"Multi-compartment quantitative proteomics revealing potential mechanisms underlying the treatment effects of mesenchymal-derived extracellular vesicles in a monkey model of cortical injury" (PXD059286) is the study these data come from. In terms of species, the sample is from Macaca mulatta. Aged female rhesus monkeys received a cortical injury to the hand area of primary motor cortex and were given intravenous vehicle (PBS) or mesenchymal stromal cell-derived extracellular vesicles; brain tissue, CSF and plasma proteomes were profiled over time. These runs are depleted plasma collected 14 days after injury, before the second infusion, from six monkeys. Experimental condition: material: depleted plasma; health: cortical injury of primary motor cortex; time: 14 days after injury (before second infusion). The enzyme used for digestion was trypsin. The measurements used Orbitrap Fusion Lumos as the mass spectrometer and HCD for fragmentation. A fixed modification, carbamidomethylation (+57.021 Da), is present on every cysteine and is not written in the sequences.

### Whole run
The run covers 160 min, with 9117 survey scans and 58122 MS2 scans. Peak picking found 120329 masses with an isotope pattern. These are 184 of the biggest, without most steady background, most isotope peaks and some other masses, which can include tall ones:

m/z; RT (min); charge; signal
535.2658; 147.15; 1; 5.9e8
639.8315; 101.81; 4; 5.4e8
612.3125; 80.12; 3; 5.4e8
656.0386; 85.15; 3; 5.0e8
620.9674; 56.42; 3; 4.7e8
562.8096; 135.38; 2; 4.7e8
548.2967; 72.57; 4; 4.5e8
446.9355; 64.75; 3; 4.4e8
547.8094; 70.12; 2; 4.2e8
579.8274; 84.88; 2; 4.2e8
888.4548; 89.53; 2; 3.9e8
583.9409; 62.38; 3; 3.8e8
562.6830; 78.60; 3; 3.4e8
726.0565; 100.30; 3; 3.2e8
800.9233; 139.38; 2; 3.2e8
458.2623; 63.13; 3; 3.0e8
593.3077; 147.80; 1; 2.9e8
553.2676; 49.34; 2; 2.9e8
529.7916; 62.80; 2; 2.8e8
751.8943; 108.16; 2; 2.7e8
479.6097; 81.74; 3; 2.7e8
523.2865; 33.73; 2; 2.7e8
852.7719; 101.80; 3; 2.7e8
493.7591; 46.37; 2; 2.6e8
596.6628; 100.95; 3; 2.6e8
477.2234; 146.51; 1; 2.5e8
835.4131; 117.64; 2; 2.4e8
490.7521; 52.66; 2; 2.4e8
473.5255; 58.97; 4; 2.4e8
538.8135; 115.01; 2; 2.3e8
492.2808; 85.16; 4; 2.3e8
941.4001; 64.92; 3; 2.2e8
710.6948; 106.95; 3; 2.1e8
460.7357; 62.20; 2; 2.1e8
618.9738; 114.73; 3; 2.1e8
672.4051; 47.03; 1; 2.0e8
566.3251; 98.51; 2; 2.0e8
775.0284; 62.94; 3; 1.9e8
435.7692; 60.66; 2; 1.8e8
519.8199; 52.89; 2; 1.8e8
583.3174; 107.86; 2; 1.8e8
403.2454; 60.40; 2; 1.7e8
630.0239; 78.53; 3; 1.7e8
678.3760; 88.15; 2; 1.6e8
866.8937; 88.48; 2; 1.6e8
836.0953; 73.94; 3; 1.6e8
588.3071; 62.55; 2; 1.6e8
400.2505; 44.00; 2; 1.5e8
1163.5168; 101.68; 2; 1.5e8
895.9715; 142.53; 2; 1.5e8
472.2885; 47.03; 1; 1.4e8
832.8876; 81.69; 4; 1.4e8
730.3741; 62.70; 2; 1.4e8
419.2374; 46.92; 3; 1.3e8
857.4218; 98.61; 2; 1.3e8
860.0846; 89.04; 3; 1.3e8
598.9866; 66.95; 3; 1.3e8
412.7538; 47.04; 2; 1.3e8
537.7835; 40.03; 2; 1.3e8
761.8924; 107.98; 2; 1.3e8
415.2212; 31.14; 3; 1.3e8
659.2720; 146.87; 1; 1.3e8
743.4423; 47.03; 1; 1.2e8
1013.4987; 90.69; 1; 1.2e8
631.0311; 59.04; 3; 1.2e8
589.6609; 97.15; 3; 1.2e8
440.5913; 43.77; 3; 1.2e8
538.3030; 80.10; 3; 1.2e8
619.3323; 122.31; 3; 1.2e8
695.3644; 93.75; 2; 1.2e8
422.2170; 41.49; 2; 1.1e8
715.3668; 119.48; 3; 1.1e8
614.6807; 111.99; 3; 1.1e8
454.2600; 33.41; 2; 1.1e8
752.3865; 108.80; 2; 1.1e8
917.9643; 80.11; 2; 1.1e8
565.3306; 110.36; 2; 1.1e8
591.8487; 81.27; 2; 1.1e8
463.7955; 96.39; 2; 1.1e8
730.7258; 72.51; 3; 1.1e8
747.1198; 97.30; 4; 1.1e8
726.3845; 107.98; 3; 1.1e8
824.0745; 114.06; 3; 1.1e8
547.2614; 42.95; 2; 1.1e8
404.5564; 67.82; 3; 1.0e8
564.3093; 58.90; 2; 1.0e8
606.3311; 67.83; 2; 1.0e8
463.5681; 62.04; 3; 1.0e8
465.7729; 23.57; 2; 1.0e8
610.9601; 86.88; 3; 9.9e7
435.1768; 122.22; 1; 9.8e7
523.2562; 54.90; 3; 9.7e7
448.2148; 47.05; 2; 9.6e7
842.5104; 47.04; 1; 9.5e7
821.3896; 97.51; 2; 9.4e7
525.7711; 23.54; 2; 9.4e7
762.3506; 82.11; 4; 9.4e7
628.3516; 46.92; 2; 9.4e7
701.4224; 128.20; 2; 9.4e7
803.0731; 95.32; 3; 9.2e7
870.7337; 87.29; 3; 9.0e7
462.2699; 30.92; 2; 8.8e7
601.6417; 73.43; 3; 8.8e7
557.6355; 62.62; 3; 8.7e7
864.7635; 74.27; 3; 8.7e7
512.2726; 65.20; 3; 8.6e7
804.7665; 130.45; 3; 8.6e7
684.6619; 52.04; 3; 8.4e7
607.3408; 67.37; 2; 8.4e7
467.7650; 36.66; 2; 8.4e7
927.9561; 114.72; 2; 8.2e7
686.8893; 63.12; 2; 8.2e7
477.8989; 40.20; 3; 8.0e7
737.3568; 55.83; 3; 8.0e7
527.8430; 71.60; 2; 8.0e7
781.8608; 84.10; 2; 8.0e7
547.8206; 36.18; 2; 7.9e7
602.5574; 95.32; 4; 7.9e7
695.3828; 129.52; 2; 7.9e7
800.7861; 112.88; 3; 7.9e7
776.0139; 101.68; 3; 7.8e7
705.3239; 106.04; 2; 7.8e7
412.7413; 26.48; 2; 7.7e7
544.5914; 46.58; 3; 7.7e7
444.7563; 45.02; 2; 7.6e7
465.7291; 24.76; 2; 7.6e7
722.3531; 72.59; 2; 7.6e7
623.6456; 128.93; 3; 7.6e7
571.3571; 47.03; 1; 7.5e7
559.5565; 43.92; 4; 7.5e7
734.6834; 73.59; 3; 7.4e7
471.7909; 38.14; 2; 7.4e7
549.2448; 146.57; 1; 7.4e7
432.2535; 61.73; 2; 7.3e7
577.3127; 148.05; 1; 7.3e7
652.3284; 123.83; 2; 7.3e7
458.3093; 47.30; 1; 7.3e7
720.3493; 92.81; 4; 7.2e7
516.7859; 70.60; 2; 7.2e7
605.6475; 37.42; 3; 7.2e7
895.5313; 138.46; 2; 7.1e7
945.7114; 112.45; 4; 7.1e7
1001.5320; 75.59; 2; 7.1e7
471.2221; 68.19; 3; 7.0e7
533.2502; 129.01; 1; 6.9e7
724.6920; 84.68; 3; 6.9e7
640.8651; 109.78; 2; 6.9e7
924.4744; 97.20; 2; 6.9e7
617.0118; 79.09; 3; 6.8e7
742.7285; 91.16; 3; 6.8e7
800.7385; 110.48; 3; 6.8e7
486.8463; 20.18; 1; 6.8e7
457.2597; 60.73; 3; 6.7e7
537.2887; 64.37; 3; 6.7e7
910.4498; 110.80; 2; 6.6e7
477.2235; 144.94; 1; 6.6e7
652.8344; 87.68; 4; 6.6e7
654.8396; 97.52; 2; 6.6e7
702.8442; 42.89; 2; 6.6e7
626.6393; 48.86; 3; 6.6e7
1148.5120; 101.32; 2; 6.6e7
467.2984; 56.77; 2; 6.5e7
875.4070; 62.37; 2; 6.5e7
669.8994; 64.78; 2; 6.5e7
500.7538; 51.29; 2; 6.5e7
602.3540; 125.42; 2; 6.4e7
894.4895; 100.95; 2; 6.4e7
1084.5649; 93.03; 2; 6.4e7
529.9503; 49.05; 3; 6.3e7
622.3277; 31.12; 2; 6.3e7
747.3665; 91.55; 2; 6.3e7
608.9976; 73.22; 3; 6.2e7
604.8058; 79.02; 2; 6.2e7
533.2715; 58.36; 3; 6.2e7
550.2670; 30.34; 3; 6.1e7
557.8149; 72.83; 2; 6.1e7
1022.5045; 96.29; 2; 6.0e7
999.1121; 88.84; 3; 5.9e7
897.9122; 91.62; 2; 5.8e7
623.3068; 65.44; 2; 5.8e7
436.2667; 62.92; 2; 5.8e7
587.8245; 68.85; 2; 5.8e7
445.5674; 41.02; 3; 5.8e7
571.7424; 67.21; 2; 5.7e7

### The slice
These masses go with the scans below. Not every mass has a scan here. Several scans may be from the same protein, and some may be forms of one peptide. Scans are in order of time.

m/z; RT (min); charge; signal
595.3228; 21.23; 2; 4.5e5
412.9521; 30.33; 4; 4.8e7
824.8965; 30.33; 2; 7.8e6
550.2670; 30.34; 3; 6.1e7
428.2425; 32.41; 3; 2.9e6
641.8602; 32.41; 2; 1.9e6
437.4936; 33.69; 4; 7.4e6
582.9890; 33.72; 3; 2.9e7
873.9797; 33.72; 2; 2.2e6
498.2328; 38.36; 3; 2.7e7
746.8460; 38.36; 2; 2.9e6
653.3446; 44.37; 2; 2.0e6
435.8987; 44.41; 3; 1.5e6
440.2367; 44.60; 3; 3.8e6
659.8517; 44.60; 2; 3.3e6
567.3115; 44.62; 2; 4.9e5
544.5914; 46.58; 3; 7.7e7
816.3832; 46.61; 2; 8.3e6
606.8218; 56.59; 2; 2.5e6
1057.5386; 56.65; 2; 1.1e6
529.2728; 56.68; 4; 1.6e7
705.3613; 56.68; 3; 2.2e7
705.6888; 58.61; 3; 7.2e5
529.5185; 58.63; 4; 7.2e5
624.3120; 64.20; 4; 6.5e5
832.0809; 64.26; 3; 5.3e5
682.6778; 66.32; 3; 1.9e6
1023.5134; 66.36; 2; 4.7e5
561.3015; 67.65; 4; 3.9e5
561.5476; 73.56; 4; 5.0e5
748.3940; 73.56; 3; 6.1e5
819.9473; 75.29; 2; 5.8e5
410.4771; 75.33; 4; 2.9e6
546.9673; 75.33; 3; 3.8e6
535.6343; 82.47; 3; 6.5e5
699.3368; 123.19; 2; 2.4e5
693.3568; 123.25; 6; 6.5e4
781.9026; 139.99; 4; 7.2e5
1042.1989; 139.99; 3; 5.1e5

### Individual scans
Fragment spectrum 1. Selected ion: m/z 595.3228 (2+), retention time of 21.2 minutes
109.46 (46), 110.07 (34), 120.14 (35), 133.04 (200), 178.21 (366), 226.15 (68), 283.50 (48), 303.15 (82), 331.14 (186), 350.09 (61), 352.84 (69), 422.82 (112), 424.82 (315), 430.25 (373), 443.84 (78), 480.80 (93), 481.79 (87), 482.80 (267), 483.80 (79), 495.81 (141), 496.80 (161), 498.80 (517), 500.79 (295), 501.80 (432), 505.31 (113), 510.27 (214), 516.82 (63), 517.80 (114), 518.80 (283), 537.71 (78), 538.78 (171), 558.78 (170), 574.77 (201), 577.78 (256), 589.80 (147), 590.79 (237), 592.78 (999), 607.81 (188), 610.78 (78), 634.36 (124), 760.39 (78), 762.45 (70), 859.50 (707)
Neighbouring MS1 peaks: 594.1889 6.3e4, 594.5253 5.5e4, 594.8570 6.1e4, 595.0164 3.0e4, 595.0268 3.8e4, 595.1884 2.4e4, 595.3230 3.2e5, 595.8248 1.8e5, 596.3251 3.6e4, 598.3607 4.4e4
Matches: {"LGCPKEKTTR": "99%"}
From: Complement C4-B preproprotein (C4B, H9YW54)
Assigned peaks:
859.50,y7
430.25,y7 2+
510.27,y8 2+
133.04,immonium C(cam)
331.14,b3
538.78,y9 2+
634.36,y5
505.31,y4
303.15,a3
762.45,y6

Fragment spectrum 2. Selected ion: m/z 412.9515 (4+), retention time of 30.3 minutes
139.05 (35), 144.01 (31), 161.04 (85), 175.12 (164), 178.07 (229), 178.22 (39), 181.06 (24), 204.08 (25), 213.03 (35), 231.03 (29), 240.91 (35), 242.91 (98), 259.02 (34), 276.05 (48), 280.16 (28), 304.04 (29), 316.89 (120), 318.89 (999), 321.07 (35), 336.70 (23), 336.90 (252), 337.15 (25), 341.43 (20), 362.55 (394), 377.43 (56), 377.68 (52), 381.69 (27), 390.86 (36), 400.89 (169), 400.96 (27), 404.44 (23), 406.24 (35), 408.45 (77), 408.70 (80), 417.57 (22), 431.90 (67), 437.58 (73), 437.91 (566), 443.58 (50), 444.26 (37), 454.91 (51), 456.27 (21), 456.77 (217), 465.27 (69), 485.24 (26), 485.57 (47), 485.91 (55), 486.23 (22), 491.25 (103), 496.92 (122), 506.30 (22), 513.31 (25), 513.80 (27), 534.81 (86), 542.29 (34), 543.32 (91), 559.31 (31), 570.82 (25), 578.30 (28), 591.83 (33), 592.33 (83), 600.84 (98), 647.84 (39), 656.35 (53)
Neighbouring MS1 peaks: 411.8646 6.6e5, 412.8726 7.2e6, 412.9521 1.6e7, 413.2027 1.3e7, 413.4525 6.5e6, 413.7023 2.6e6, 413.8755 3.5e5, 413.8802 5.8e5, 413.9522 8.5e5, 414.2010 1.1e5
Matches: {"CCQDGVTRLPMRR": "99%"}
From: Complement C4-B preproprotein (C4B, H9YW54)
Assigned peaks:
362.55,y9 3+
456.77,y7-NH3 2+
400.89,y10 3+
175.12,y1
496.92,y12 3+
600.84,y10 2+
543.32,y9 2+
534.81,y9-NH3 2+
592.33,y10-NH3 2+
408.70,precursor-NH3 4+
408.45,precursor-H2O 4+
465.27,y7 2+
656.35,y11-NH3 2+
443.58,y11 3+
321.07,b2
406.24,y6-NH3 2+
542.29,y4-NH3
591.83,y10-H2O 2+
559.31,y4
280.16,y4 2+
336.70,y5 2+
506.30,y8-NH3 2+

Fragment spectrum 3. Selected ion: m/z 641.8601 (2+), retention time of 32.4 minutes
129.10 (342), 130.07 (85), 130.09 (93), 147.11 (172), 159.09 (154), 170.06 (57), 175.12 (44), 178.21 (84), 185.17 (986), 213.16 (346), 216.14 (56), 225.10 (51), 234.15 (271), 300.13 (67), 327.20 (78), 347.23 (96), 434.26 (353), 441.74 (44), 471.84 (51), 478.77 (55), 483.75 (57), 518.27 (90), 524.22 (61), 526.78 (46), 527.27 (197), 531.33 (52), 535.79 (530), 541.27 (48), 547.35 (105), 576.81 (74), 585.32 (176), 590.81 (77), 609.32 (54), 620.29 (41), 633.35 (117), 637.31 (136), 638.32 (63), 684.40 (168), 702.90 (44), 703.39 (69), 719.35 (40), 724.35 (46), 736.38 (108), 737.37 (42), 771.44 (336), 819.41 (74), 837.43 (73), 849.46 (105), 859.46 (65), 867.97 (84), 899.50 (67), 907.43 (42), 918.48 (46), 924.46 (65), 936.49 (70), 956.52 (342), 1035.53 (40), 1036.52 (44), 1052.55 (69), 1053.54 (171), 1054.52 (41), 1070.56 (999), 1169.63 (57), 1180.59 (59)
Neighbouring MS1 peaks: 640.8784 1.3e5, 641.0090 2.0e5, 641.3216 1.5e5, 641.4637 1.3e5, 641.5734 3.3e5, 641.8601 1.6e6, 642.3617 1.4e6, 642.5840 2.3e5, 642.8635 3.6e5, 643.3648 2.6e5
Matches: {"LVNGQSHISLSK": "99%"}
From: Complement C4-B preproprotein (C4B, H9YW54)
Assigned peaks:
1070.56,y10
185.17,a2
535.79,y10 2+
434.26,y4
213.16,b2
956.52,y9
129.10,y1-H2O
771.44,y7
234.15,y2
527.27,y10-NH3 2+
585.32,y11 2+
147.11,y1
1053.54,y10-NH3
684.40,y6
633.35,precursor-NH3 2+
736.38,b7
547.35,y5
849.46,b8
347.23,y3
130.09,y1-NH3
327.20,b3
576.81,y11-NH3 2+
936.49,b9
1052.55,y10-H2O
300.13,int. NGQ
899.50,y8
1169.63,y11
216.14,y2-H2O
478.77,y9 2+
225.10,int. SH
918.48,b9-H2O
526.78,y10-H2O 2+
441.74,y8-NH3 2+
719.35,b7-NH3

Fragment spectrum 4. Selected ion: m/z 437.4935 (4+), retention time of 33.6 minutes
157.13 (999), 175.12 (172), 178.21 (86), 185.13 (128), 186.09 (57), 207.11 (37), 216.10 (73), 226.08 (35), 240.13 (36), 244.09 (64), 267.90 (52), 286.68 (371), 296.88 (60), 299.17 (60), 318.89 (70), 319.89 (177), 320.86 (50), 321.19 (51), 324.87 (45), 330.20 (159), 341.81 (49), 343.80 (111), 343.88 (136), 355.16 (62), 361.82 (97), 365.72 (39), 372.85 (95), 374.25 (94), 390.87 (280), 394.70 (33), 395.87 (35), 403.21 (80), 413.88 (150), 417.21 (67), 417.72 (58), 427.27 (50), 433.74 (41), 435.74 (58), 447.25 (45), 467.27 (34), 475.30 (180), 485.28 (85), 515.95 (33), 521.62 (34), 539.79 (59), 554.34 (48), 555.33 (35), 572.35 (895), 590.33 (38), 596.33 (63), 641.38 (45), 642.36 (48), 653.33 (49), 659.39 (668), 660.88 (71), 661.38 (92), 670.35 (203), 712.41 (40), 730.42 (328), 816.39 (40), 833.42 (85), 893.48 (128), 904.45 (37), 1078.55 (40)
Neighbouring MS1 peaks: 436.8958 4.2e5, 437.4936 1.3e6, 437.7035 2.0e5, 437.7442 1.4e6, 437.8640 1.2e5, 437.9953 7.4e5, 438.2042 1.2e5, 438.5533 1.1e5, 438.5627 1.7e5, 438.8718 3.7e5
Matches: {"AINEKLGQYASPTAKR": "99%"}
From: Complement C4-B preproprotein (C4B, H9YW54)
Assigned peaks:
157.13,a2
572.35,y5
659.39,y6
286.68,y5 2+
730.42,y7
475.30,y4
175.12,y1
330.20,y6 2+
893.48,y8
185.13,b2
374.25,y3
216.10,int. NE-CO
244.09,int. NE
596.33,y11 2+
299.17,b3
539.79,y10 2+
186.09,int. GQ
321.19,y6-H2O 2+
427.27,int. KLGQ
642.36,y6-NH3
554.34,y5-H2O
641.38,y6-H2O
447.25,y8 2+
712.41,y7-H2O
365.72,y7 2+
226.08,int. NE-H2O
555.33,y5-NH3
521.62,y14 3+

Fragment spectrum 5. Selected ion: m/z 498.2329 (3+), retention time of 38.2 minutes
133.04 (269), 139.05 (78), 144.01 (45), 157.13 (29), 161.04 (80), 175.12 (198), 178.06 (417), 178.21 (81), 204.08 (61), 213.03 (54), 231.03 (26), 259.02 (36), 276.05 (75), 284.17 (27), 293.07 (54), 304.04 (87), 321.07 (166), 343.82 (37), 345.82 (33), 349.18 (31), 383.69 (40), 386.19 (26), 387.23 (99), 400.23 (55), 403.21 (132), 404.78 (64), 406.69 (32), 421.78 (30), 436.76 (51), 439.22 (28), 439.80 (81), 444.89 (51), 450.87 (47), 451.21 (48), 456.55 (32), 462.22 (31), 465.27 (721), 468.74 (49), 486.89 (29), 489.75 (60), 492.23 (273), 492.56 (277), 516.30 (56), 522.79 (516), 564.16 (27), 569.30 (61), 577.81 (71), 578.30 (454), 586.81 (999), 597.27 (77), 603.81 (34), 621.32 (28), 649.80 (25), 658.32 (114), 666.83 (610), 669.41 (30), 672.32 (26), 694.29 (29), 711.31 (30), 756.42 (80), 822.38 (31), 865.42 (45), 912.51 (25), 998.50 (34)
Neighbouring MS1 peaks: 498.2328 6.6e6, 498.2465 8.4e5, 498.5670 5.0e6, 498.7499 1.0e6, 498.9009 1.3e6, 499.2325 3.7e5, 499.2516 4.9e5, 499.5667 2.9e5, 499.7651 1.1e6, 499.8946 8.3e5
Relative to scan 2, this peptide measures about 156.10 Da lighter. Recurring here: that scan's b2 and y1. Moved by the same mass, divided by the ion's charge: that scan's y4 to 403.21 (y3 here), y7 2+ to 387.23 (y6 2+ here), y9 2+ to 465.27 (y8 2+ here), y10 2+ to 522.79 (y9 2+ here).
Matches: {"CCQDGVTRLPMR": "99%"}
From: Complement C4-B preproprotein (C4B, H9YW54)
Assigned peaks:
586.81,y10 2+
465.27,y8 2+
666.83,y11 2+
522.79,y9 2+
578.30,y10-NH3 2+
492.56,precursor-NH3 3+
492.23,precursor-H2O 3+
133.04,a1
175.12,y1
321.07,b2
403.21,y3
658.32,y11-NH3 2+
387.23,y6 2+
756.42,y6-NH3
577.81,y10-H2O 2+
516.30,y4
293.07,a2
436.76,y7 2+
564.16,b4
386.19,y3-NH3
912.51,y8-NH3

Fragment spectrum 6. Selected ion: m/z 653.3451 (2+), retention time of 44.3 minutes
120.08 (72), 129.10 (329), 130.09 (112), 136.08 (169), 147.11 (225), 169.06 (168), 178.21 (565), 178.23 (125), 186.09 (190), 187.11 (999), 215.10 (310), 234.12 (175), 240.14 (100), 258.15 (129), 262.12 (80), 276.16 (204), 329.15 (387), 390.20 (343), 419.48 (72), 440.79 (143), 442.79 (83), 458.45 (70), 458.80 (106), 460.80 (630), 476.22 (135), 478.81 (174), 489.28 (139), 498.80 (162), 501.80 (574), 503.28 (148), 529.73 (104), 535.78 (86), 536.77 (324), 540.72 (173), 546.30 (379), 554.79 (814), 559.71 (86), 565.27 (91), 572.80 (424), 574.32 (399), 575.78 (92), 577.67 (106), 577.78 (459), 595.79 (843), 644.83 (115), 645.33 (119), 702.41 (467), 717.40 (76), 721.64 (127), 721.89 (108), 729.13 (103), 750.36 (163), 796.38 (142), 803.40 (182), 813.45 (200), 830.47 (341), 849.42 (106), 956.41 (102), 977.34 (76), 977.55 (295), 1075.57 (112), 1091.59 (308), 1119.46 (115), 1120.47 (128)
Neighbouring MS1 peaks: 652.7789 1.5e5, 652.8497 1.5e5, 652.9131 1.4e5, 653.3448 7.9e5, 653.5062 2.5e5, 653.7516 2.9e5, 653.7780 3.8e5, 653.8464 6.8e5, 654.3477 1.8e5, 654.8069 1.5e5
Matches: {"N(+0.98)VNFQKAINEK": "98%"}
From: Complement C4-B preproprotein (C4B, H9YW54)
Assigned peaks:
187.11,a2
702.41,y6
574.32,y5
329.15,b3
546.30,y9 2+
390.20,y3
830.47,y7
129.10,y1-H2O
215.10,b2
1091.59,y9
977.55,y8
147.11,y1
276.16,y2
813.45,y7-NH3
803.40,b7
503.28,y4
489.28,y8 2+
476.22,b4
258.15,y2-H2O
645.33,precursor-NH3 2+ M+1
644.83,precursor-NH3 2+
130.09,y1-NH3
120.08,immonium F

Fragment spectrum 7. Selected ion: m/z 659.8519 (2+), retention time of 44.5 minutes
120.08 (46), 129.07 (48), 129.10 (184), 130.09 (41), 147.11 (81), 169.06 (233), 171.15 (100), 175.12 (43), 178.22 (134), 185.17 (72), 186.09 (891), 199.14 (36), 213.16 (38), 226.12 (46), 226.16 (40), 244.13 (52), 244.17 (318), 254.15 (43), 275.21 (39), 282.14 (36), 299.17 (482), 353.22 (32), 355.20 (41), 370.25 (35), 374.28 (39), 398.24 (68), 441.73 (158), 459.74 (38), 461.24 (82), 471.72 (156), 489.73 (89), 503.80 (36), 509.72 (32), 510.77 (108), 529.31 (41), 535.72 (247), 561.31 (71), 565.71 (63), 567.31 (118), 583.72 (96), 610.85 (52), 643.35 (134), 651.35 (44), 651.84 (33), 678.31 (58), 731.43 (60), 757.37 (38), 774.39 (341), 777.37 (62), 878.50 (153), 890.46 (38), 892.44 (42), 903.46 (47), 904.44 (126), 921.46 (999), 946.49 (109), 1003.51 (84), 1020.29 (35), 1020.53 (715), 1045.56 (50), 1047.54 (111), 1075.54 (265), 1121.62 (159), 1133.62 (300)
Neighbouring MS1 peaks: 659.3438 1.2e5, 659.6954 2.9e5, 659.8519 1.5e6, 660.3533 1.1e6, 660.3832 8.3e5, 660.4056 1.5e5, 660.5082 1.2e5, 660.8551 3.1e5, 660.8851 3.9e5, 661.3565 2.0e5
Matches: {"GQIVFMNREPK": "99%"}
From: Complement C4-B preproprotein (C4B, H9YW54)
Assigned peaks:
921.46,y7
186.09,b2
1020.53,y8
299.17,b3
774.39,y6
244.17,y2
1133.62,y9
1075.54,b9
169.06,b2-NH3
129.10,y1-H2O
643.35,y5
904.44,y7-NH3
567.31,y9 2+
1047.54,a9
946.49,b8
510.77,y8 2+
1003.51,y8-NH3
461.24,y7 2+
147.11,y1
185.17,int. IV-CO
398.24,b4
903.46,y7-H2O
120.08,immonium F
355.20,y3-H2O
529.31,y4
130.09,y1-NH3
226.16,y2-H2O
213.16,int. IV
757.37,y6-NH3
282.14,b3-NH3
370.25,a4

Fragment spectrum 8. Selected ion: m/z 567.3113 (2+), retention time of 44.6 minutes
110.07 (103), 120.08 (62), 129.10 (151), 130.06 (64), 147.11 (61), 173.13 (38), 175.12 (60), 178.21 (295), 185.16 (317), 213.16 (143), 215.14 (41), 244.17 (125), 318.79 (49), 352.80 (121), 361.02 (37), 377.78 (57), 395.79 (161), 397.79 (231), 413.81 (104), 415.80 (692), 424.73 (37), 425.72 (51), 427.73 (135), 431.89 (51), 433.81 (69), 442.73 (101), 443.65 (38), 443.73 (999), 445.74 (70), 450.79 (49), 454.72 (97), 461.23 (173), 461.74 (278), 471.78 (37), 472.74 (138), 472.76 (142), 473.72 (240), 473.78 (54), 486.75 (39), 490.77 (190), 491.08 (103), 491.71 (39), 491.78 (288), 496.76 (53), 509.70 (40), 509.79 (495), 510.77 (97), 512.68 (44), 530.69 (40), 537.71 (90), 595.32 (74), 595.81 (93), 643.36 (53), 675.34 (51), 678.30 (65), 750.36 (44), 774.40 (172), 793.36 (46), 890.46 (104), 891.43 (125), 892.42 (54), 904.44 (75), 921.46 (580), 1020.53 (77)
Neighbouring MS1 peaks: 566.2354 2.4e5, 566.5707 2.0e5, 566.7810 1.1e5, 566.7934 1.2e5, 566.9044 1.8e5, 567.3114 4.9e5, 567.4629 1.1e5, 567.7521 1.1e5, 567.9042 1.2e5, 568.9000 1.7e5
Against scan 7, this peptide measures about 185.08 Da lighter. The two peak together, so the shorter may have broken off the longer in the ion source. Recurring here: scan 7's y1, y2, y5, y6, y7, y7 2+, y8 and y8 2+. Shifted by that mass: scan 7's b4 to 213.16 (b2 here), b9 to 890.46 (b7 here).
Matches: {"IVFMNREPK": "99%"}
From: Complement C4-B preproprotein (C4B, H9YW54)
Assigned peaks:
921.46,y7
185.16,a2
461.23,y7 2+
774.40,y6
129.10,y1-H2O
213.16,b2
244.17,y2
890.46,b7
510.77,y8 2+
1020.53,y8
904.44,y7-NH3
120.08,immonium F
147.11,y1
643.36,y5

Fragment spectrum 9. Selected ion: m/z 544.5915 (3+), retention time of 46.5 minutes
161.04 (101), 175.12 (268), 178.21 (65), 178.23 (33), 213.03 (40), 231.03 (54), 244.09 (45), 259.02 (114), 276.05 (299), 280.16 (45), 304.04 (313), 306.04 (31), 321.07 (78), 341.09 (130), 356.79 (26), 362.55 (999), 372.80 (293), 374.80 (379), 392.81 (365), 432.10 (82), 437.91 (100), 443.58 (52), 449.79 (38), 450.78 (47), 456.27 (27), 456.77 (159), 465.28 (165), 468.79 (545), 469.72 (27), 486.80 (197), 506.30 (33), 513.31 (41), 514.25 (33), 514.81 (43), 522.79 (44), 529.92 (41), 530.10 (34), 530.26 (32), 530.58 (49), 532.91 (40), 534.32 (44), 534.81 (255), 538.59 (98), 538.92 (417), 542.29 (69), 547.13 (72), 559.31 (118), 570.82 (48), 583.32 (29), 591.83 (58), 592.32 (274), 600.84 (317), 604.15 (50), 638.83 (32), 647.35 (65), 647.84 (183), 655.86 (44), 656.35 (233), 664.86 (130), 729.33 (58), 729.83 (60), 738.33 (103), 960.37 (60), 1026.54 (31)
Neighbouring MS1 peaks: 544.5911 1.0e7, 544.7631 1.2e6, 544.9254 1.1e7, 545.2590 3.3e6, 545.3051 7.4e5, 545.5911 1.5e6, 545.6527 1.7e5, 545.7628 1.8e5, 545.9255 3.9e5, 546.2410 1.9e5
Compared with scan 2, the neutral mass is about 17.02 Da lighter. Shared peaks include that scan's b2, y1, y4, y4 2+, y7 2+ and y10 2+. Moved by the same mass, divided by the ion's charge: scan 2's y11 3+ to 437.91.
Matches: {"CCQ(-17.03)DGVTRLPMRR": "85%", "anything else": "15%"}
From: Complement C4-B preproprotein (C4B, H9YW54)
Assigned peaks:
538.92,precursor-NH3 3+
600.84,y10 2+
592.32,y10-NH3 2+
175.12,y1
534.81,y9-NH3 2+
656.35,y11 2+
647.84,y11-NH3 2+
465.28,y7 2+
456.77,y7-NH3 2+
559.31,y4
437.91,y11 3+
538.59,precursor-H2O 3+
432.10,b3
321.07,b2
547.13,b4
542.29,y4-NH3
647.35,y11-H2O 2+
729.83,b12 2+ M+1
960.37,b8
591.83,y10-H2O 2+
729.33,b12 2+
604.15,b5
280.16,y4 2+
534.32,y9-H2O 2+
514.81,y8 2+
530.10,b4-NH3
506.30,y8-NH3 2+
456.27,y7-H2O 2+

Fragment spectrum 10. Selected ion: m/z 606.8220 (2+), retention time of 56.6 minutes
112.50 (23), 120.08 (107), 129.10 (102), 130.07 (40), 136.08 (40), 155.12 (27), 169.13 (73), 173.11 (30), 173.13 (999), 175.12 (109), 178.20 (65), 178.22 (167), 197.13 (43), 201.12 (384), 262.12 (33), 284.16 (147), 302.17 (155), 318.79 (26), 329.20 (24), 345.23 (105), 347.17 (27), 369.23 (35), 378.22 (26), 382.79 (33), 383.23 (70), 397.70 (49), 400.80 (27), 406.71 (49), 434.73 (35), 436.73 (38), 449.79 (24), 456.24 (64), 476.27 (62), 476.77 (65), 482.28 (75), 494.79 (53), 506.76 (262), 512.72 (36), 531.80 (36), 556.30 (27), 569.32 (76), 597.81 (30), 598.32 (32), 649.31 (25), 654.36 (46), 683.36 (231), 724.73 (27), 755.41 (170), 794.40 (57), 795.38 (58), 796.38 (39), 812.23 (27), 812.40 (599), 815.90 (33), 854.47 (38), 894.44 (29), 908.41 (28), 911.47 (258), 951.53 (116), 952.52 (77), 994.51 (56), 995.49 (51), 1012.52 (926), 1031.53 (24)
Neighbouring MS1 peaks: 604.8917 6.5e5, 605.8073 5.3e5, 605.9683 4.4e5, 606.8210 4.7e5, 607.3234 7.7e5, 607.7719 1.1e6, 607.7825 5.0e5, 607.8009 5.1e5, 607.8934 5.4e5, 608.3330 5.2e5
Matches: {"TVTVENSHGLR": "99%"}
From: Complement C4-B preproprotein (C4B, H9YW54)
Assigned peaks:
173.13,a2
1012.52,y9
812.40,y7
201.12,b2
506.76,y9 2+
911.47,y8
683.36,y6
302.17,b3
284.16,b3-H2O
175.12,y1
345.23,y3
569.32,y5
482.28,y4
383.23,b4-H2O
456.24,y8 2+
794.40,y7-H2O
994.51,y9-H2O
995.49,y9-NH3
406.71,y7 2+
397.70,y7-H2O 2+
598.32,precursor-H2O 2+ M+1
597.81,precursor-H2O 2+
894.44,y8-NH3
908.41,b9-NH3
556.30,y10 2+

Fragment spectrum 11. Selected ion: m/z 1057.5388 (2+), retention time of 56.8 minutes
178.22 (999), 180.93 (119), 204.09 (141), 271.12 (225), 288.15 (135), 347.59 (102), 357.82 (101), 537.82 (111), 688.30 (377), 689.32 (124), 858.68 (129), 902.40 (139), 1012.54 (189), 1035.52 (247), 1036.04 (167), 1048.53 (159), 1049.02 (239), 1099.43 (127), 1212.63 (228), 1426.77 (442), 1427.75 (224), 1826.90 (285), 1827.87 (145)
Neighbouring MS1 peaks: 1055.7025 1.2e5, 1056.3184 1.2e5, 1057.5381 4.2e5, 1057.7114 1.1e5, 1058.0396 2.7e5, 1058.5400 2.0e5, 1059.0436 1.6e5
Matches: {"MRPSTDTITVTVENSHGLR": "90%"}
From: Complement C4-B preproprotein (C4B, H9YW54)
Assigned peaks:
1426.77,y13
688.30,b6
1826.90,b17
1049.02,precursor-NH3 2+
1212.63,y11
271.12,b2-NH3
1012.54,y9
1048.53,precursor-H2O 2+
288.15,b2

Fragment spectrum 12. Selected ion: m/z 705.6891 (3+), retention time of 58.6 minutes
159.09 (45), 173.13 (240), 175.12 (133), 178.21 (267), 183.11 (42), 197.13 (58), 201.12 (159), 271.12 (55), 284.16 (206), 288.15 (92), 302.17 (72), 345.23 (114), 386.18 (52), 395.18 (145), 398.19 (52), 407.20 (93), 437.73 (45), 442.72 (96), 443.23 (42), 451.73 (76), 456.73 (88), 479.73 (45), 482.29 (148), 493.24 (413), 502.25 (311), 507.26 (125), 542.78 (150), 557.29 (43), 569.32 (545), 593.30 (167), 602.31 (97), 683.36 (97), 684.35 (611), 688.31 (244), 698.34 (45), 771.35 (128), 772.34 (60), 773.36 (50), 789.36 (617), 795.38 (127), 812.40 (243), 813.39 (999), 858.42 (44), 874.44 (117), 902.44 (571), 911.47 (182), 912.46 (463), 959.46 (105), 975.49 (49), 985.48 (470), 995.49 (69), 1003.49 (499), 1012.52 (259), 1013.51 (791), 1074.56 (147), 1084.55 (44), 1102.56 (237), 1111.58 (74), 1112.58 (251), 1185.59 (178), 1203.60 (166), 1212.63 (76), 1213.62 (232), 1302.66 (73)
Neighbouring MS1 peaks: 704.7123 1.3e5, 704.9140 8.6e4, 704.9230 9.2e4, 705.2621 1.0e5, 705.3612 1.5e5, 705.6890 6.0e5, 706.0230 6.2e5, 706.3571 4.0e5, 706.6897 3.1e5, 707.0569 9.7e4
Against scan 11, the neutral mass is about 0.98 Da heavier. Recurring here: scan 11's b2 and b6. Shifted by that mass: that scan's y9 to 1013.51, y11 to 1213.62.
Matches: {"MRPSTDTITVTVEN(+0.98)SHGLR": "99%"}
From: Complement C4-B preproprotein (C4B, H9YW54)
Assigned peaks:
813.39,y7
1013.51,y9
789.36,b7
684.35,y6
902.44,b8
569.32,y5
1003.49,b9
985.48,b9-H2O
912.46,y8
493.24,b9-H2O 2+
502.25,b9 2+
1112.58,y10
688.31,b6
173.13,int. TV-CO
1102.56,b10
1213.62,y11
284.16,int. TVT-H2O
1185.59,b11-H2O
593.30,b11-H2O 2+
1203.60,b11
201.12,int. TV
542.78,b10-H2O 2+
482.29,y4
395.18,b7 2+
175.12,y1
771.35,b7-H2O
795.38,y7-H2O
507.26,y9 2+
874.44,a8
345.23,y3
602.31,b11 2+
442.72,b8-H2O 2+
407.20,y7 2+
288.15,b2
456.73,y8 2+
451.73,b8 2+
1302.66,b12
302.17,int. TVT
995.49,y9-H2O
772.34,b7-NH3
271.12,b2-NH3
398.19,y7-H2O 2+
386.18,b7-H2O 2+
975.49,a9
1084.55,b10-H2O
183.11,int. TV-H2O

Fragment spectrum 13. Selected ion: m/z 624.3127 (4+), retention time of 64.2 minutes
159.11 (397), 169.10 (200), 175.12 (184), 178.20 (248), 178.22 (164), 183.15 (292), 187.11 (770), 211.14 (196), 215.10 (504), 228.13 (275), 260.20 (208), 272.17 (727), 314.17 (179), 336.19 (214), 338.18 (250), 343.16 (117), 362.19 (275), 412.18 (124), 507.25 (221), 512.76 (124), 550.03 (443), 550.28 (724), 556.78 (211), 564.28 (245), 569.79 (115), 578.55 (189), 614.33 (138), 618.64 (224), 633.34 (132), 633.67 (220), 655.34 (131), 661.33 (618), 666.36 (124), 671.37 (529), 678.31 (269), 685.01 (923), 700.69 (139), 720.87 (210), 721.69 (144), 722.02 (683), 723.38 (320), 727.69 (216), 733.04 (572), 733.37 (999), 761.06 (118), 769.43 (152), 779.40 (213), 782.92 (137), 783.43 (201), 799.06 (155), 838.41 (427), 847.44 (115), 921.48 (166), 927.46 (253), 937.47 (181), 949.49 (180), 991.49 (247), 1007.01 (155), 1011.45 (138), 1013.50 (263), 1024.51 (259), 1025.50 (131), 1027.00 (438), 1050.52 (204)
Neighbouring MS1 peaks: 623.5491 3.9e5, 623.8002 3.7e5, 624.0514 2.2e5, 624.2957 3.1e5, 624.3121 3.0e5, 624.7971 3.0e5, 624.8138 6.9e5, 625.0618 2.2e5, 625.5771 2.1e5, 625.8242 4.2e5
Matches: {"VDVQAGACEGKLELSVDGAKEYR": "99%"}
From: Complement C4-B preproprotein (C4B, H9YW54)
Assigned peaks:
685.01,y19 3+
187.11,a2
661.33,y18 3+
215.10,b2
1027.00,y19 2+
838.41,y7
723.38,y6
362.19,y6 2+
1024.51,y9
927.46,y16 2+
338.18,y2
991.49,y18 2+
618.64,y16 3+
727.69,y20 3+
175.12,y1
937.47,y8
314.17,b3
799.06,y22 3+
782.92,y14 2+
512.76,y9 2+
666.36,y5
343.16,int. DVQ
847.44,y15 2+

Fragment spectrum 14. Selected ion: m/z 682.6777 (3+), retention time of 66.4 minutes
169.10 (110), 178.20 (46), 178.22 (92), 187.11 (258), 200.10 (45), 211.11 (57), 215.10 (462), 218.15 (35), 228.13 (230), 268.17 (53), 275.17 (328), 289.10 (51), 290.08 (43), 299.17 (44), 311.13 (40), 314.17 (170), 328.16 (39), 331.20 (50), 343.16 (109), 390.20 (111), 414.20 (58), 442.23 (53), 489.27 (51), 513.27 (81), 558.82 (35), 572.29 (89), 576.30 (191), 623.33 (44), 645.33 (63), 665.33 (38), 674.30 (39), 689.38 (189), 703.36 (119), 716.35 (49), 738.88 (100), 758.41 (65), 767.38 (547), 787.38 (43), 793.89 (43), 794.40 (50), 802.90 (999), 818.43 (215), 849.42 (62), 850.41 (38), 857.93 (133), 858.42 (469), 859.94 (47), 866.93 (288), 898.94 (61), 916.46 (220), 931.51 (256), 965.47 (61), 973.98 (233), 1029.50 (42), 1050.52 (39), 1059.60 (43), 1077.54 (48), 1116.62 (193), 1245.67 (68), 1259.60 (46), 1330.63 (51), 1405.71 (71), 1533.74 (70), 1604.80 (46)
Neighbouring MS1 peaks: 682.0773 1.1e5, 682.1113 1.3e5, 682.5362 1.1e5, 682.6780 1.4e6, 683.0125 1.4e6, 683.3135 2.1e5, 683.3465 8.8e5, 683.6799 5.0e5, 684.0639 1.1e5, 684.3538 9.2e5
Relative to scan 13, this peptide measures about 448.21 Da lighter. The peaks in common include scan 13's b2 and b3. Shifted by that mass: scan 13's y5 to 218.15 (y2 here), y6 to 275.17 (y3 here), y7 to 390.20 (y4 here), y8 to 489.27 (y5 here), y9 to 576.30 (y6 here).
Matches: {"VDVQAGACEGKLELSVDGAK": "99%"}
From: Complement C4-B preproprotein (C4B, H9YW54)
Assigned peaks:
802.90,y16 2+
767.38,y15 2+
858.42,y17-NH3 2+
215.10,b2
275.17,y3
866.93,y17 2+
187.11,a2
931.51,y9
973.98,y19 2+
228.13,int. VQ
916.46,y18 2+
818.43,y8
1116.62,y11
576.30,y6
689.38,y7
314.17,b3
857.93,y17-H2O 2+
703.36,y13 2+
390.20,y4
343.16,int. DVQ
738.88,y14 2+
513.27,b5
1405.71,y13
1533.74,y15
1245.67,y12
965.47,y19-NH3 2+
414.20,int. DVQA
442.23,b4
489.27,y5
289.10,int. GAC
794.40,y16-NH3 2+
1604.80,y16
200.10,int. QA
299.17,int. VQA
623.33,y12 2+
290.08,int. CE
793.89,y16-H2O 2+
1059.60,y10
328.16,int. QAGA
218.15,y2
558.82,y11 2+

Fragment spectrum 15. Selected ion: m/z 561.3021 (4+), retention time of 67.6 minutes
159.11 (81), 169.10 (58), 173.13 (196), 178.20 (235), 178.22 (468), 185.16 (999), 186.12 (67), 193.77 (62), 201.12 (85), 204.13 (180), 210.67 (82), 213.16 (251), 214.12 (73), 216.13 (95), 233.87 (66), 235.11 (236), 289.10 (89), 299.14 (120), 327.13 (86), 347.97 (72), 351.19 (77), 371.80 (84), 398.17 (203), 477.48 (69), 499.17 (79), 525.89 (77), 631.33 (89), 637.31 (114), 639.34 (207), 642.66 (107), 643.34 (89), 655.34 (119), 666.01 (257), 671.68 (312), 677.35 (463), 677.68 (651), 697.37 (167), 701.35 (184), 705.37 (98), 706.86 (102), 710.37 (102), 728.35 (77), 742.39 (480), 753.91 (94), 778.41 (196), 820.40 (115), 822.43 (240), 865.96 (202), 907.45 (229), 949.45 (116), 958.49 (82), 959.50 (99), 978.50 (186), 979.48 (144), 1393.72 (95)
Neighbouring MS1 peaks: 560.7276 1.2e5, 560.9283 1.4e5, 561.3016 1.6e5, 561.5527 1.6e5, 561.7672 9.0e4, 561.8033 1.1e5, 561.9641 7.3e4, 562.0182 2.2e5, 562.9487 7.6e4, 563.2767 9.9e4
Relative to scan 3, the neutral mass is about 959.47 Da heavier. The peaks in common include that scan's b2. Shifted by that mass, divided by the ion's charge: scan 3's y4 to 1393.72 (y13 here), y9 2+ to 958.49 (y18 2+ here).
Matches: {"LVNGQSHISLSKAEFQDALGK": "99%"}
From: Complement C4-B preproprotein (C4B, H9YW54)
Assigned peaks:
185.16,a2
677.68,y19 3+ M+1
677.35,y19 3+
213.16,b2
822.43,y15 2+
907.45,y8
639.34,y18 3+
865.96,y16 2+
778.41,y7
173.13,int. IS-CO
978.50,y9
204.13,y2
697.37,y13 2+
642.66,b18 3+
710.37,y20 3+
216.13,int. SK
1393.72,y13
753.91,y14 2+
631.33,y6
201.12,int. IS
958.49,y18 2+
159.11,y3 2+
214.12,int. VN
186.12,y2-H2O

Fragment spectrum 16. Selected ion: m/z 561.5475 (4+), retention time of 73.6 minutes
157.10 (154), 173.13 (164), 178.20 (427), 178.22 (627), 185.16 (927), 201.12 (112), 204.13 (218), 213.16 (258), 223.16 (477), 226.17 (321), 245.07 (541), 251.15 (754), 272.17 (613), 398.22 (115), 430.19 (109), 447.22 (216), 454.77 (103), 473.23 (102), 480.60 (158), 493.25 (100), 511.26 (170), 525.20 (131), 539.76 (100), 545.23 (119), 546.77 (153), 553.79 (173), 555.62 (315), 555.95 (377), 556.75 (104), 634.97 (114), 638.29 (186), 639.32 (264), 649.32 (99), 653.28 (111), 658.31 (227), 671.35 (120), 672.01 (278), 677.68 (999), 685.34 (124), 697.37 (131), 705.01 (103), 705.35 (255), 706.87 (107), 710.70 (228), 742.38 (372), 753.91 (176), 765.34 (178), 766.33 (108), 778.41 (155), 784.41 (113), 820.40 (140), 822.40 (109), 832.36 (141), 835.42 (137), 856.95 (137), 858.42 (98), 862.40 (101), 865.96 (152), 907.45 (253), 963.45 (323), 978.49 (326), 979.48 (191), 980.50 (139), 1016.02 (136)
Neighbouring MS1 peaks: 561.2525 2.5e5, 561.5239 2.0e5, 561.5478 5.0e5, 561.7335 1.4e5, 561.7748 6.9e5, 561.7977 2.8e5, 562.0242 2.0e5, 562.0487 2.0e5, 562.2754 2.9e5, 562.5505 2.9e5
Relative to scan 15, the neutral mass is about 0.98 Da heavier. The peaks in common include scan 15's y2, y7, y8, y9, y13 2+, y14 2+, y16 2+ and y18 3+. Moved by the same mass, divided by the ion's charge: that scan's y19 3+ to 677.68, y20 3+ to 710.70.
Matches: {"LVN(+0.98)GQSHISLSKAEFQDALGK": "85%", "anything else": "15%"}
From: Complement C4-B preproprotein (C4B, H9YW54)
Assigned peaks:
677.68,y19 3+
185.16,a2
978.49,y9
639.32,y18 3+
213.16,b2
907.45,y8
710.70,y20 3+
204.13,y2
753.91,y14 2+
553.79,y10 2+
778.41,y7
865.96,y16 2+
856.95,y16-H2O 2+
1016.02,y19 2+
697.37,y13 2+

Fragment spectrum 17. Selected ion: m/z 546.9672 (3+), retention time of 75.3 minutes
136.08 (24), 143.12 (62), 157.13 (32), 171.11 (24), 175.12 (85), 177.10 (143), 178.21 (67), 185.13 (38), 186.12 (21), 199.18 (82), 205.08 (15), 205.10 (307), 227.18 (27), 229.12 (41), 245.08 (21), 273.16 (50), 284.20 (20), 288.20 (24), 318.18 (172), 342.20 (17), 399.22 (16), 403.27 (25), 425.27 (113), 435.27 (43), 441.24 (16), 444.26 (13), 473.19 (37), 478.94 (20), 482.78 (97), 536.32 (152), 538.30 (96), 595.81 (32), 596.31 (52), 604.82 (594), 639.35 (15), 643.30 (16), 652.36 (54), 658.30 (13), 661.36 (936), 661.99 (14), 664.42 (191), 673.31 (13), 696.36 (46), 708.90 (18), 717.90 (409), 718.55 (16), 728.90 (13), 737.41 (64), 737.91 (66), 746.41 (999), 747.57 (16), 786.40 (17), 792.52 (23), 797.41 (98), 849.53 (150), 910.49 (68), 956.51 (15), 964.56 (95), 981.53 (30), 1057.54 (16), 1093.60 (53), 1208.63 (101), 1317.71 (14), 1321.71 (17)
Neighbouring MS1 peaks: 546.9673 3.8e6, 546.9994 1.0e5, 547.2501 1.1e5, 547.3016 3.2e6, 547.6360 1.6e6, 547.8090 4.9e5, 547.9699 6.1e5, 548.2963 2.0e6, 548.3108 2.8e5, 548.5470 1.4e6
Matches: {"FGLLDEDGKKTFLR": "99%"}
From: Complement C4-B preproprotein (C4B, H9YW54)
Assigned peaks:
746.41,y13 2+
661.36,y11 2+
604.82,y10 2+
717.90,y12 2+
205.10,b2
664.42,y5
318.18,b3
536.32,y4
849.53,y7
177.10,a2
425.27,y7 2+
1208.63,y10
482.78,y8 2+
538.30,y9-H2O 2+
964.56,y8
175.12,y1
199.18,int. LL-CO
737.91,y13-NH3 2+
737.41,y13-H2O 2+
143.12,int. GL-CO
652.36,y11-H2O 2+
1093.60,y9
596.31,y10-NH3 2+
435.27,y3
229.12,int. LD
473.19,int. LDED
595.81,y10-H2O 2+
227.18,int. LL
288.20,y2
171.11,int. GL
792.52,y6
186.12,int. GK
245.08,int. DE
284.20,int. GLL
478.94,y12 3+
708.90,y12-H2O 2+
342.20,int. LLD
1321.71,y11
441.24,y11 3+
399.22,int. GLLD

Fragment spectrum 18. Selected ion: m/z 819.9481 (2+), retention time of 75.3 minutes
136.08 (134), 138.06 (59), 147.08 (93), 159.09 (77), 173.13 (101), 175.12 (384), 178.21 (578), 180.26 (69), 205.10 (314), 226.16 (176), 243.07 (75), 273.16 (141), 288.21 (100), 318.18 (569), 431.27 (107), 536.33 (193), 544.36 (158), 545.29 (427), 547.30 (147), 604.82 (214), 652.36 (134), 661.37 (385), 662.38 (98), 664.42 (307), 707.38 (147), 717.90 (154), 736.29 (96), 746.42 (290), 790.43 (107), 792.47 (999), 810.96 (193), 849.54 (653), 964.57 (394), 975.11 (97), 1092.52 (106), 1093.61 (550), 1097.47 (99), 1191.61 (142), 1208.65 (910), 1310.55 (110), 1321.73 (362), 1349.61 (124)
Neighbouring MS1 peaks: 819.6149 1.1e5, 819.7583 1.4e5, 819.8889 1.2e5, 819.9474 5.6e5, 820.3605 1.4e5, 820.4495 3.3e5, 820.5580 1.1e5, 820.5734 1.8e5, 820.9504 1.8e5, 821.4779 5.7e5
The same neutral mass as scan 17, at another charge and at about the same time. Shared peaks include scan 17's y8, y9, y10, y10 2+, y11, y11 2+, y12 2+ and y13 2+.
Matches: {"FGLLDEDGKKTFLR": "99%"}
From: Complement C4-B preproprotein (C4B, H9YW54)
Assigned peaks:
1208.65,y10
849.54,y7
318.18,b3
1093.61,y9
964.57,y8
661.37,y11 2+
175.12,y1
1321.73,y11
205.10,b2
664.42,y5
746.42,y13 2+
604.82,y10 2+
536.33,y4
810.96,precursor-H2O 2+
717.90,y12 2+
547.30,y9 2+
1191.61,y10-NH3
652.36,y11-H2O 2+
431.27,b4
288.21,y2

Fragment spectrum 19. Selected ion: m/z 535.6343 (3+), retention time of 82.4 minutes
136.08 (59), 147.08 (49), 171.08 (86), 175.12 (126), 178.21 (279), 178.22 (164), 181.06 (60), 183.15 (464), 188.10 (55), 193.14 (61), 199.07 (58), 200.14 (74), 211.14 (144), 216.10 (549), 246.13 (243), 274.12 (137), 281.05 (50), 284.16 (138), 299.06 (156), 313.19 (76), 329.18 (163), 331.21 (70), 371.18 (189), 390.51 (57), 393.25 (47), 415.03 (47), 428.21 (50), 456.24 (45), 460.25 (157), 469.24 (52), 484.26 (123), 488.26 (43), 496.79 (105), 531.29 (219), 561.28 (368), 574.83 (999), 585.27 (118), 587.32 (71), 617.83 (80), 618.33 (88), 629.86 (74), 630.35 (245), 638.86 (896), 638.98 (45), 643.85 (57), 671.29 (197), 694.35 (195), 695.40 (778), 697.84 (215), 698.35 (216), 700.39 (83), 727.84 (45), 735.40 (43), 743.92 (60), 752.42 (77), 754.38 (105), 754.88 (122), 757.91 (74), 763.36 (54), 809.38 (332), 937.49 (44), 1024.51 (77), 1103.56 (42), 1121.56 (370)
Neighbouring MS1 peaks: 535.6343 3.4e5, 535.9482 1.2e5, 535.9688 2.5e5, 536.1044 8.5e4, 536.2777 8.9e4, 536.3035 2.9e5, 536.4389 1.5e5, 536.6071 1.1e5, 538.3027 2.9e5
Matches: {"TNIQGVNLLFSSRR": "90%"}
From: Complement C4-B preproprotein (C4B, H9YW54)
Assigned peaks:
574.83,y10 2+
638.86,y11 2+
695.40,y12 2+
216.10,b2
630.35,y11-NH3 2+
329.18,b3
175.12,y1
496.79,y8 2+
752.42,y13 2+
629.86,y11-H2O 2+
199.07,b2-NH3
188.10,a2
488.26,y4-NH3

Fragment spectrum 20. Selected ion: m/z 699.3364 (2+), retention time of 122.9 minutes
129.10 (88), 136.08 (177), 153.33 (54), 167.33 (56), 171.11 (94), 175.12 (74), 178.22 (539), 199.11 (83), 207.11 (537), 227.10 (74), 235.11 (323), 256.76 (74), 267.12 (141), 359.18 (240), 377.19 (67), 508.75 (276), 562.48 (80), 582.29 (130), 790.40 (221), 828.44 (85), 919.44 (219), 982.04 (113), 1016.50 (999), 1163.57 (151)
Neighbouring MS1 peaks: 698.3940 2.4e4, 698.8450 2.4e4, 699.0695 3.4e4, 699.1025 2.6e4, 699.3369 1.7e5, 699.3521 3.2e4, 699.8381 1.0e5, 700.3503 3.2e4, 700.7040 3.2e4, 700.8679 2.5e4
Matches: {"SFFPENWLW(+15.99)R": "70%", "anything else": "30%"}
From: Complement C4-B preproprotein (C4B, H9YW54), if the peptide is right
Assigned peaks:
1016.50,y7
207.11,a2
235.11,b2
508.75,y7 2+
359.18,y2-H2O
790.40,y5
919.44,y6
1163.57,y8
582.29,y8 2+
199.11,int. PE-CO
175.12,y1
227.10,int. PE
377.19,y2

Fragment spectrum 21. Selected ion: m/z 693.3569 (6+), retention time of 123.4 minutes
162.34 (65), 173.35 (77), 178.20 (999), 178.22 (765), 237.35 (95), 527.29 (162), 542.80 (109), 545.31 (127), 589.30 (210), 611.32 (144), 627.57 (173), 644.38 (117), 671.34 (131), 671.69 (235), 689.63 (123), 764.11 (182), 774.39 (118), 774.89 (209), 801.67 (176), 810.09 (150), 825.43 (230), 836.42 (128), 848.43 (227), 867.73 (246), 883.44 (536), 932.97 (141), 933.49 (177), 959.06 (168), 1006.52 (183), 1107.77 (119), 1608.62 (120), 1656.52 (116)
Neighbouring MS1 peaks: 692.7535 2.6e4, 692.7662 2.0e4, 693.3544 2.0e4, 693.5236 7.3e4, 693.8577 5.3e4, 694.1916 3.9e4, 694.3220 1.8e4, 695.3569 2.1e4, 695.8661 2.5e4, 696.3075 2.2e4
Matches: {"RTVTSVSVFVDHHLAPSFYFVAFYYHGDRPVANSLR": "90%"}
From: Complement C4-B preproprotein (C4B, H9YW54)
Assigned peaks:
883.44,y15 2+
825.43,b15 2+
589.30,y15 3+
774.89,y13 2+ M+1
1006.52,y17 2+
527.29,b5-H2O
611.32,y11 2+
932.97,y16 2+
671.34,y17 3+
545.31,b5
774.39,y13 2+
644.38,b6
542.80,y10 2+

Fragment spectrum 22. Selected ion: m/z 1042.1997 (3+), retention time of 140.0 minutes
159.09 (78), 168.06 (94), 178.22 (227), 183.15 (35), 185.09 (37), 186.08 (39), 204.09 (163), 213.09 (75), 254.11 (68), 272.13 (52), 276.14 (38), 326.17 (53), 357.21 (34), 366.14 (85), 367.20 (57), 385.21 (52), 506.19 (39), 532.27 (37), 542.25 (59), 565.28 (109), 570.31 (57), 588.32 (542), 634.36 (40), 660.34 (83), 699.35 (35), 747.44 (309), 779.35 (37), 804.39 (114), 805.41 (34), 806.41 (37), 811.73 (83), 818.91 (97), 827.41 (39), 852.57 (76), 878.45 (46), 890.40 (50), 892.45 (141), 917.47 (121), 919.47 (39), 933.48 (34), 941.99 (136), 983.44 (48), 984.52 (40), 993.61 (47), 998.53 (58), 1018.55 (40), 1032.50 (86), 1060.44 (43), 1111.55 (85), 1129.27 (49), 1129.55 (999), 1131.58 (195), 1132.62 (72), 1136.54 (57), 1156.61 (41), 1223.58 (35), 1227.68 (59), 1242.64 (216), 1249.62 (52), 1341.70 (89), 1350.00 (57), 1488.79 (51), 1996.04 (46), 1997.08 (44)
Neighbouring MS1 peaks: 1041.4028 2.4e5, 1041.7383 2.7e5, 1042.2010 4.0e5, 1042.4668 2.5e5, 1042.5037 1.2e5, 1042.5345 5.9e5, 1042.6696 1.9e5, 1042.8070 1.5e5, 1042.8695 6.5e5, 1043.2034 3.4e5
Matches: {"KKDVYLPSSIFQDDFVIPDISEPGTWK": "90%"}
From: Complement C4-B preproprotein (C4B, H9YW54)
Assigned peaks:
1129.55,y10
588.32,y5
747.44,b6
1242.64,y11
892.45,b15 2+
941.99,b16 2+
917.47,y8
804.39,y7
565.28,y10 2+
818.91,b14 2+
1341.70,y12
1032.50,y9
1111.55,y10-H2O
660.34,int. PSSIFQ
159.09,immonium W
213.09,int. PD
254.11,int. PSS-H2O
542.25,int. PDISE
998.53,b17 2+
570.31,y5-H2O
326.17,int. IPD
385.21,int. LPSS
272.13,int. PSS
1488.79,y13
1996.04,b17
634.36,b5
1018.55,b9
506.19,int. FQDD
276.14,int. FQ
185.09,int. PS
532.27,int. PSSIF
699.35,y6-H2O
933.48,b16-NH3 2+

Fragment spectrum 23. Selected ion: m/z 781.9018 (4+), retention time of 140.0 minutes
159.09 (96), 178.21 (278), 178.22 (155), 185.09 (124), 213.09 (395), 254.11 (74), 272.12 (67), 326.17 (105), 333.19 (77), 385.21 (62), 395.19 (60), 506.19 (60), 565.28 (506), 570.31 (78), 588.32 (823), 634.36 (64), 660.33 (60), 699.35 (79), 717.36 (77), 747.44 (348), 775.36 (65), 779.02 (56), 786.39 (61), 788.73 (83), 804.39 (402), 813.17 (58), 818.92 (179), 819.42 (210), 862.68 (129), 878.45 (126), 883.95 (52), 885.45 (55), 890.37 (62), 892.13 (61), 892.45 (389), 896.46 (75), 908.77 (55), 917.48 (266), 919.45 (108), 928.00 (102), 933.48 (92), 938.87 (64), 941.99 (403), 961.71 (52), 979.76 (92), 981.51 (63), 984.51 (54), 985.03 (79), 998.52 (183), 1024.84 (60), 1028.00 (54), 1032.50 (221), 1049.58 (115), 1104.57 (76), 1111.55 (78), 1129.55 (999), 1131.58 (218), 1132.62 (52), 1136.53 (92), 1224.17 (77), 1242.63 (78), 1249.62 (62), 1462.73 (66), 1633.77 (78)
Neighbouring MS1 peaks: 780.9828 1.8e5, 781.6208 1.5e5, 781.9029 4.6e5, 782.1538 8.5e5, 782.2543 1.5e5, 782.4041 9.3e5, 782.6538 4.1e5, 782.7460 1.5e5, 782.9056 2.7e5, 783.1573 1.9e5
The same neutral mass as scan 22, in a different charge state and at about the same time. The peaks in common include scan 22's b17 2+, y5, y7, y8, y9, y10, y10 2+ and y11.
Matches: {"KKDVYLPSSIFQDDFVIPDISEPGTWK": "90%"}
From: Complement C4-B preproprotein (C4B, H9YW54)
Assigned peaks:
1129.55,y10
588.32,y5
565.28,y10 2+
941.99,b16 2+
804.39,y7
213.09,int. PD
892.45,b15 2+
747.44,b6
917.48,y8
1032.50,y9
819.42,b14 2+ M+1
998.52,b17 2+
818.92,b14 2+
185.09,int. PS
326.17,int. IPD
159.09,immonium W
933.48,b16-NH3 2+
699.35,y6-H2O
1111.55,y10-H2O
570.31,y5-H2O
1242.63,y11
717.36,y6
333.19,y2
1104.57,b19 2+
254.11,int. PSS-H2O
272.12,int. PSS
634.36,b5
385.21,int. LPSS
786.39,y7-H2O
506.19,int. FQDD
883.95,b15-NH3 2+

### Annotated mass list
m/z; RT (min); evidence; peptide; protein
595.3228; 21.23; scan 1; LGCPKEKTTR; C4B
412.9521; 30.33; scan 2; CCQDGVTRLPMRR; C4B
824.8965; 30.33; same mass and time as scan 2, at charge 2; CCQDGVTRLPMRR; C4B
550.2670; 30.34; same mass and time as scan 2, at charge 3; CCQDGVTRLPMRR; C4B
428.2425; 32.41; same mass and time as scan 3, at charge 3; LVNGQSHISLSK; C4B
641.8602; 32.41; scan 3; LVNGQSHISLSK; C4B
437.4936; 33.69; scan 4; AINEKLGQYASPTAKR; C4B
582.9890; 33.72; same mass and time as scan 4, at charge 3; AINEKLGQYASPTAKR; C4B
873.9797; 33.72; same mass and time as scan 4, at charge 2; AINEKLGQYASPTAKR; C4B
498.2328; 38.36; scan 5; CCQDGVTRLPMR; C4B
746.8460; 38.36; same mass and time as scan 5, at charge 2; CCQDGVTRLPMR; C4B
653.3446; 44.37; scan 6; N(+0.98)VNFQKAINEK; C4B
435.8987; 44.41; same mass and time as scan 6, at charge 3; N(+0.98)VNFQKAINEK; C4B
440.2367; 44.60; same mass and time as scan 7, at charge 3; GQIVFMNREPK; C4B
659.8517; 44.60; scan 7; GQIVFMNREPK; C4B
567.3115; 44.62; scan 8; IVFMNREPK; C4B
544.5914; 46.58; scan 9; CCQ(-17.03)DGVTRLPMRR; C4B
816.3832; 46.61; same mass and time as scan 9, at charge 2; CCQ(-17.03)DGVTRLPMRR; C4B
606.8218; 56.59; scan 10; TVTVENSHGLR; C4B
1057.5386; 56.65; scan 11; MRPSTDTITVTVENSHGLR; C4B
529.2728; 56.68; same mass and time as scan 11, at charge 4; MRPSTDTITVTVENSHGLR; C4B
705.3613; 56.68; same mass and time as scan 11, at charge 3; MRPSTDTITVTVENSHGLR; C4B
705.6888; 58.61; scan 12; MRPSTDTITVTVEN(+0.98)SHGLR; C4B
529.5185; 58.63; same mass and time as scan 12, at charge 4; MRPSTDTITVTVEN(+0.98)SHGLR; C4B
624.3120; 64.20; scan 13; VDVQAGACEGKLELSVDGAKEYR; C4B
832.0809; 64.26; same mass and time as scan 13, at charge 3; VDVQAGACEGKLELSVDGAKEYR; C4B
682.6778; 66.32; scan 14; VDVQAGACEGKLELSVDGAK; C4B
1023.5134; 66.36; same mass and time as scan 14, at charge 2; VDVQAGACEGKLELSVDGAK; C4B
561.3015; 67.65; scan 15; LVNGQSHISLSKAEFQDALGK; C4B
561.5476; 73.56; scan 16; LVN(+0.98)GQSHISLSKAEFQDALGK; C4B
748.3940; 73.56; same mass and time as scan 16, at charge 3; LVN(+0.98)GQSHISLSKAEFQDALGK; C4B
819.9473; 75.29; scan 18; FGLLDEDGKKTFLR; C4B
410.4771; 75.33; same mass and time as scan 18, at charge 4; FGLLDEDGKKTFLR; C4B
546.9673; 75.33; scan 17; FGLLDEDGKKTFLR; C4B
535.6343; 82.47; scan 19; TNIQGVNLLFSSRR; C4B
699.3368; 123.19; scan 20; SFFPENWLW(+15.99)R (uncertain); C4B, if the peptide is right
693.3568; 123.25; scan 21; RTVTSVSVFVDHHLAPSFYFVAFYYHGDRPVANSLR; C4B
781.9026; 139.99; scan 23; KKDVYLPSSIFQDDFVIPDISEPGTWK; C4B
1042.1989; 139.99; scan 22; KKDVYLPSSIFQDDFVIPDISEPGTWK; C4B

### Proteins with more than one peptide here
- Scans 1, 2, 3, 4, 5, 6, 7, 8, 9, 10, 11, 12, 13, 14, 15, 16, 17, 18, 19, 21, 22 and 23: 17 peptides of Complement C4-B preproprotein (C4B, H9YW54). These scans cover residues 125-138, 167-185, 188-214, 284-297, 305-325, 513-582, 667-676 and 680-714 of its 1744 residues. Scan 20 may belong here too.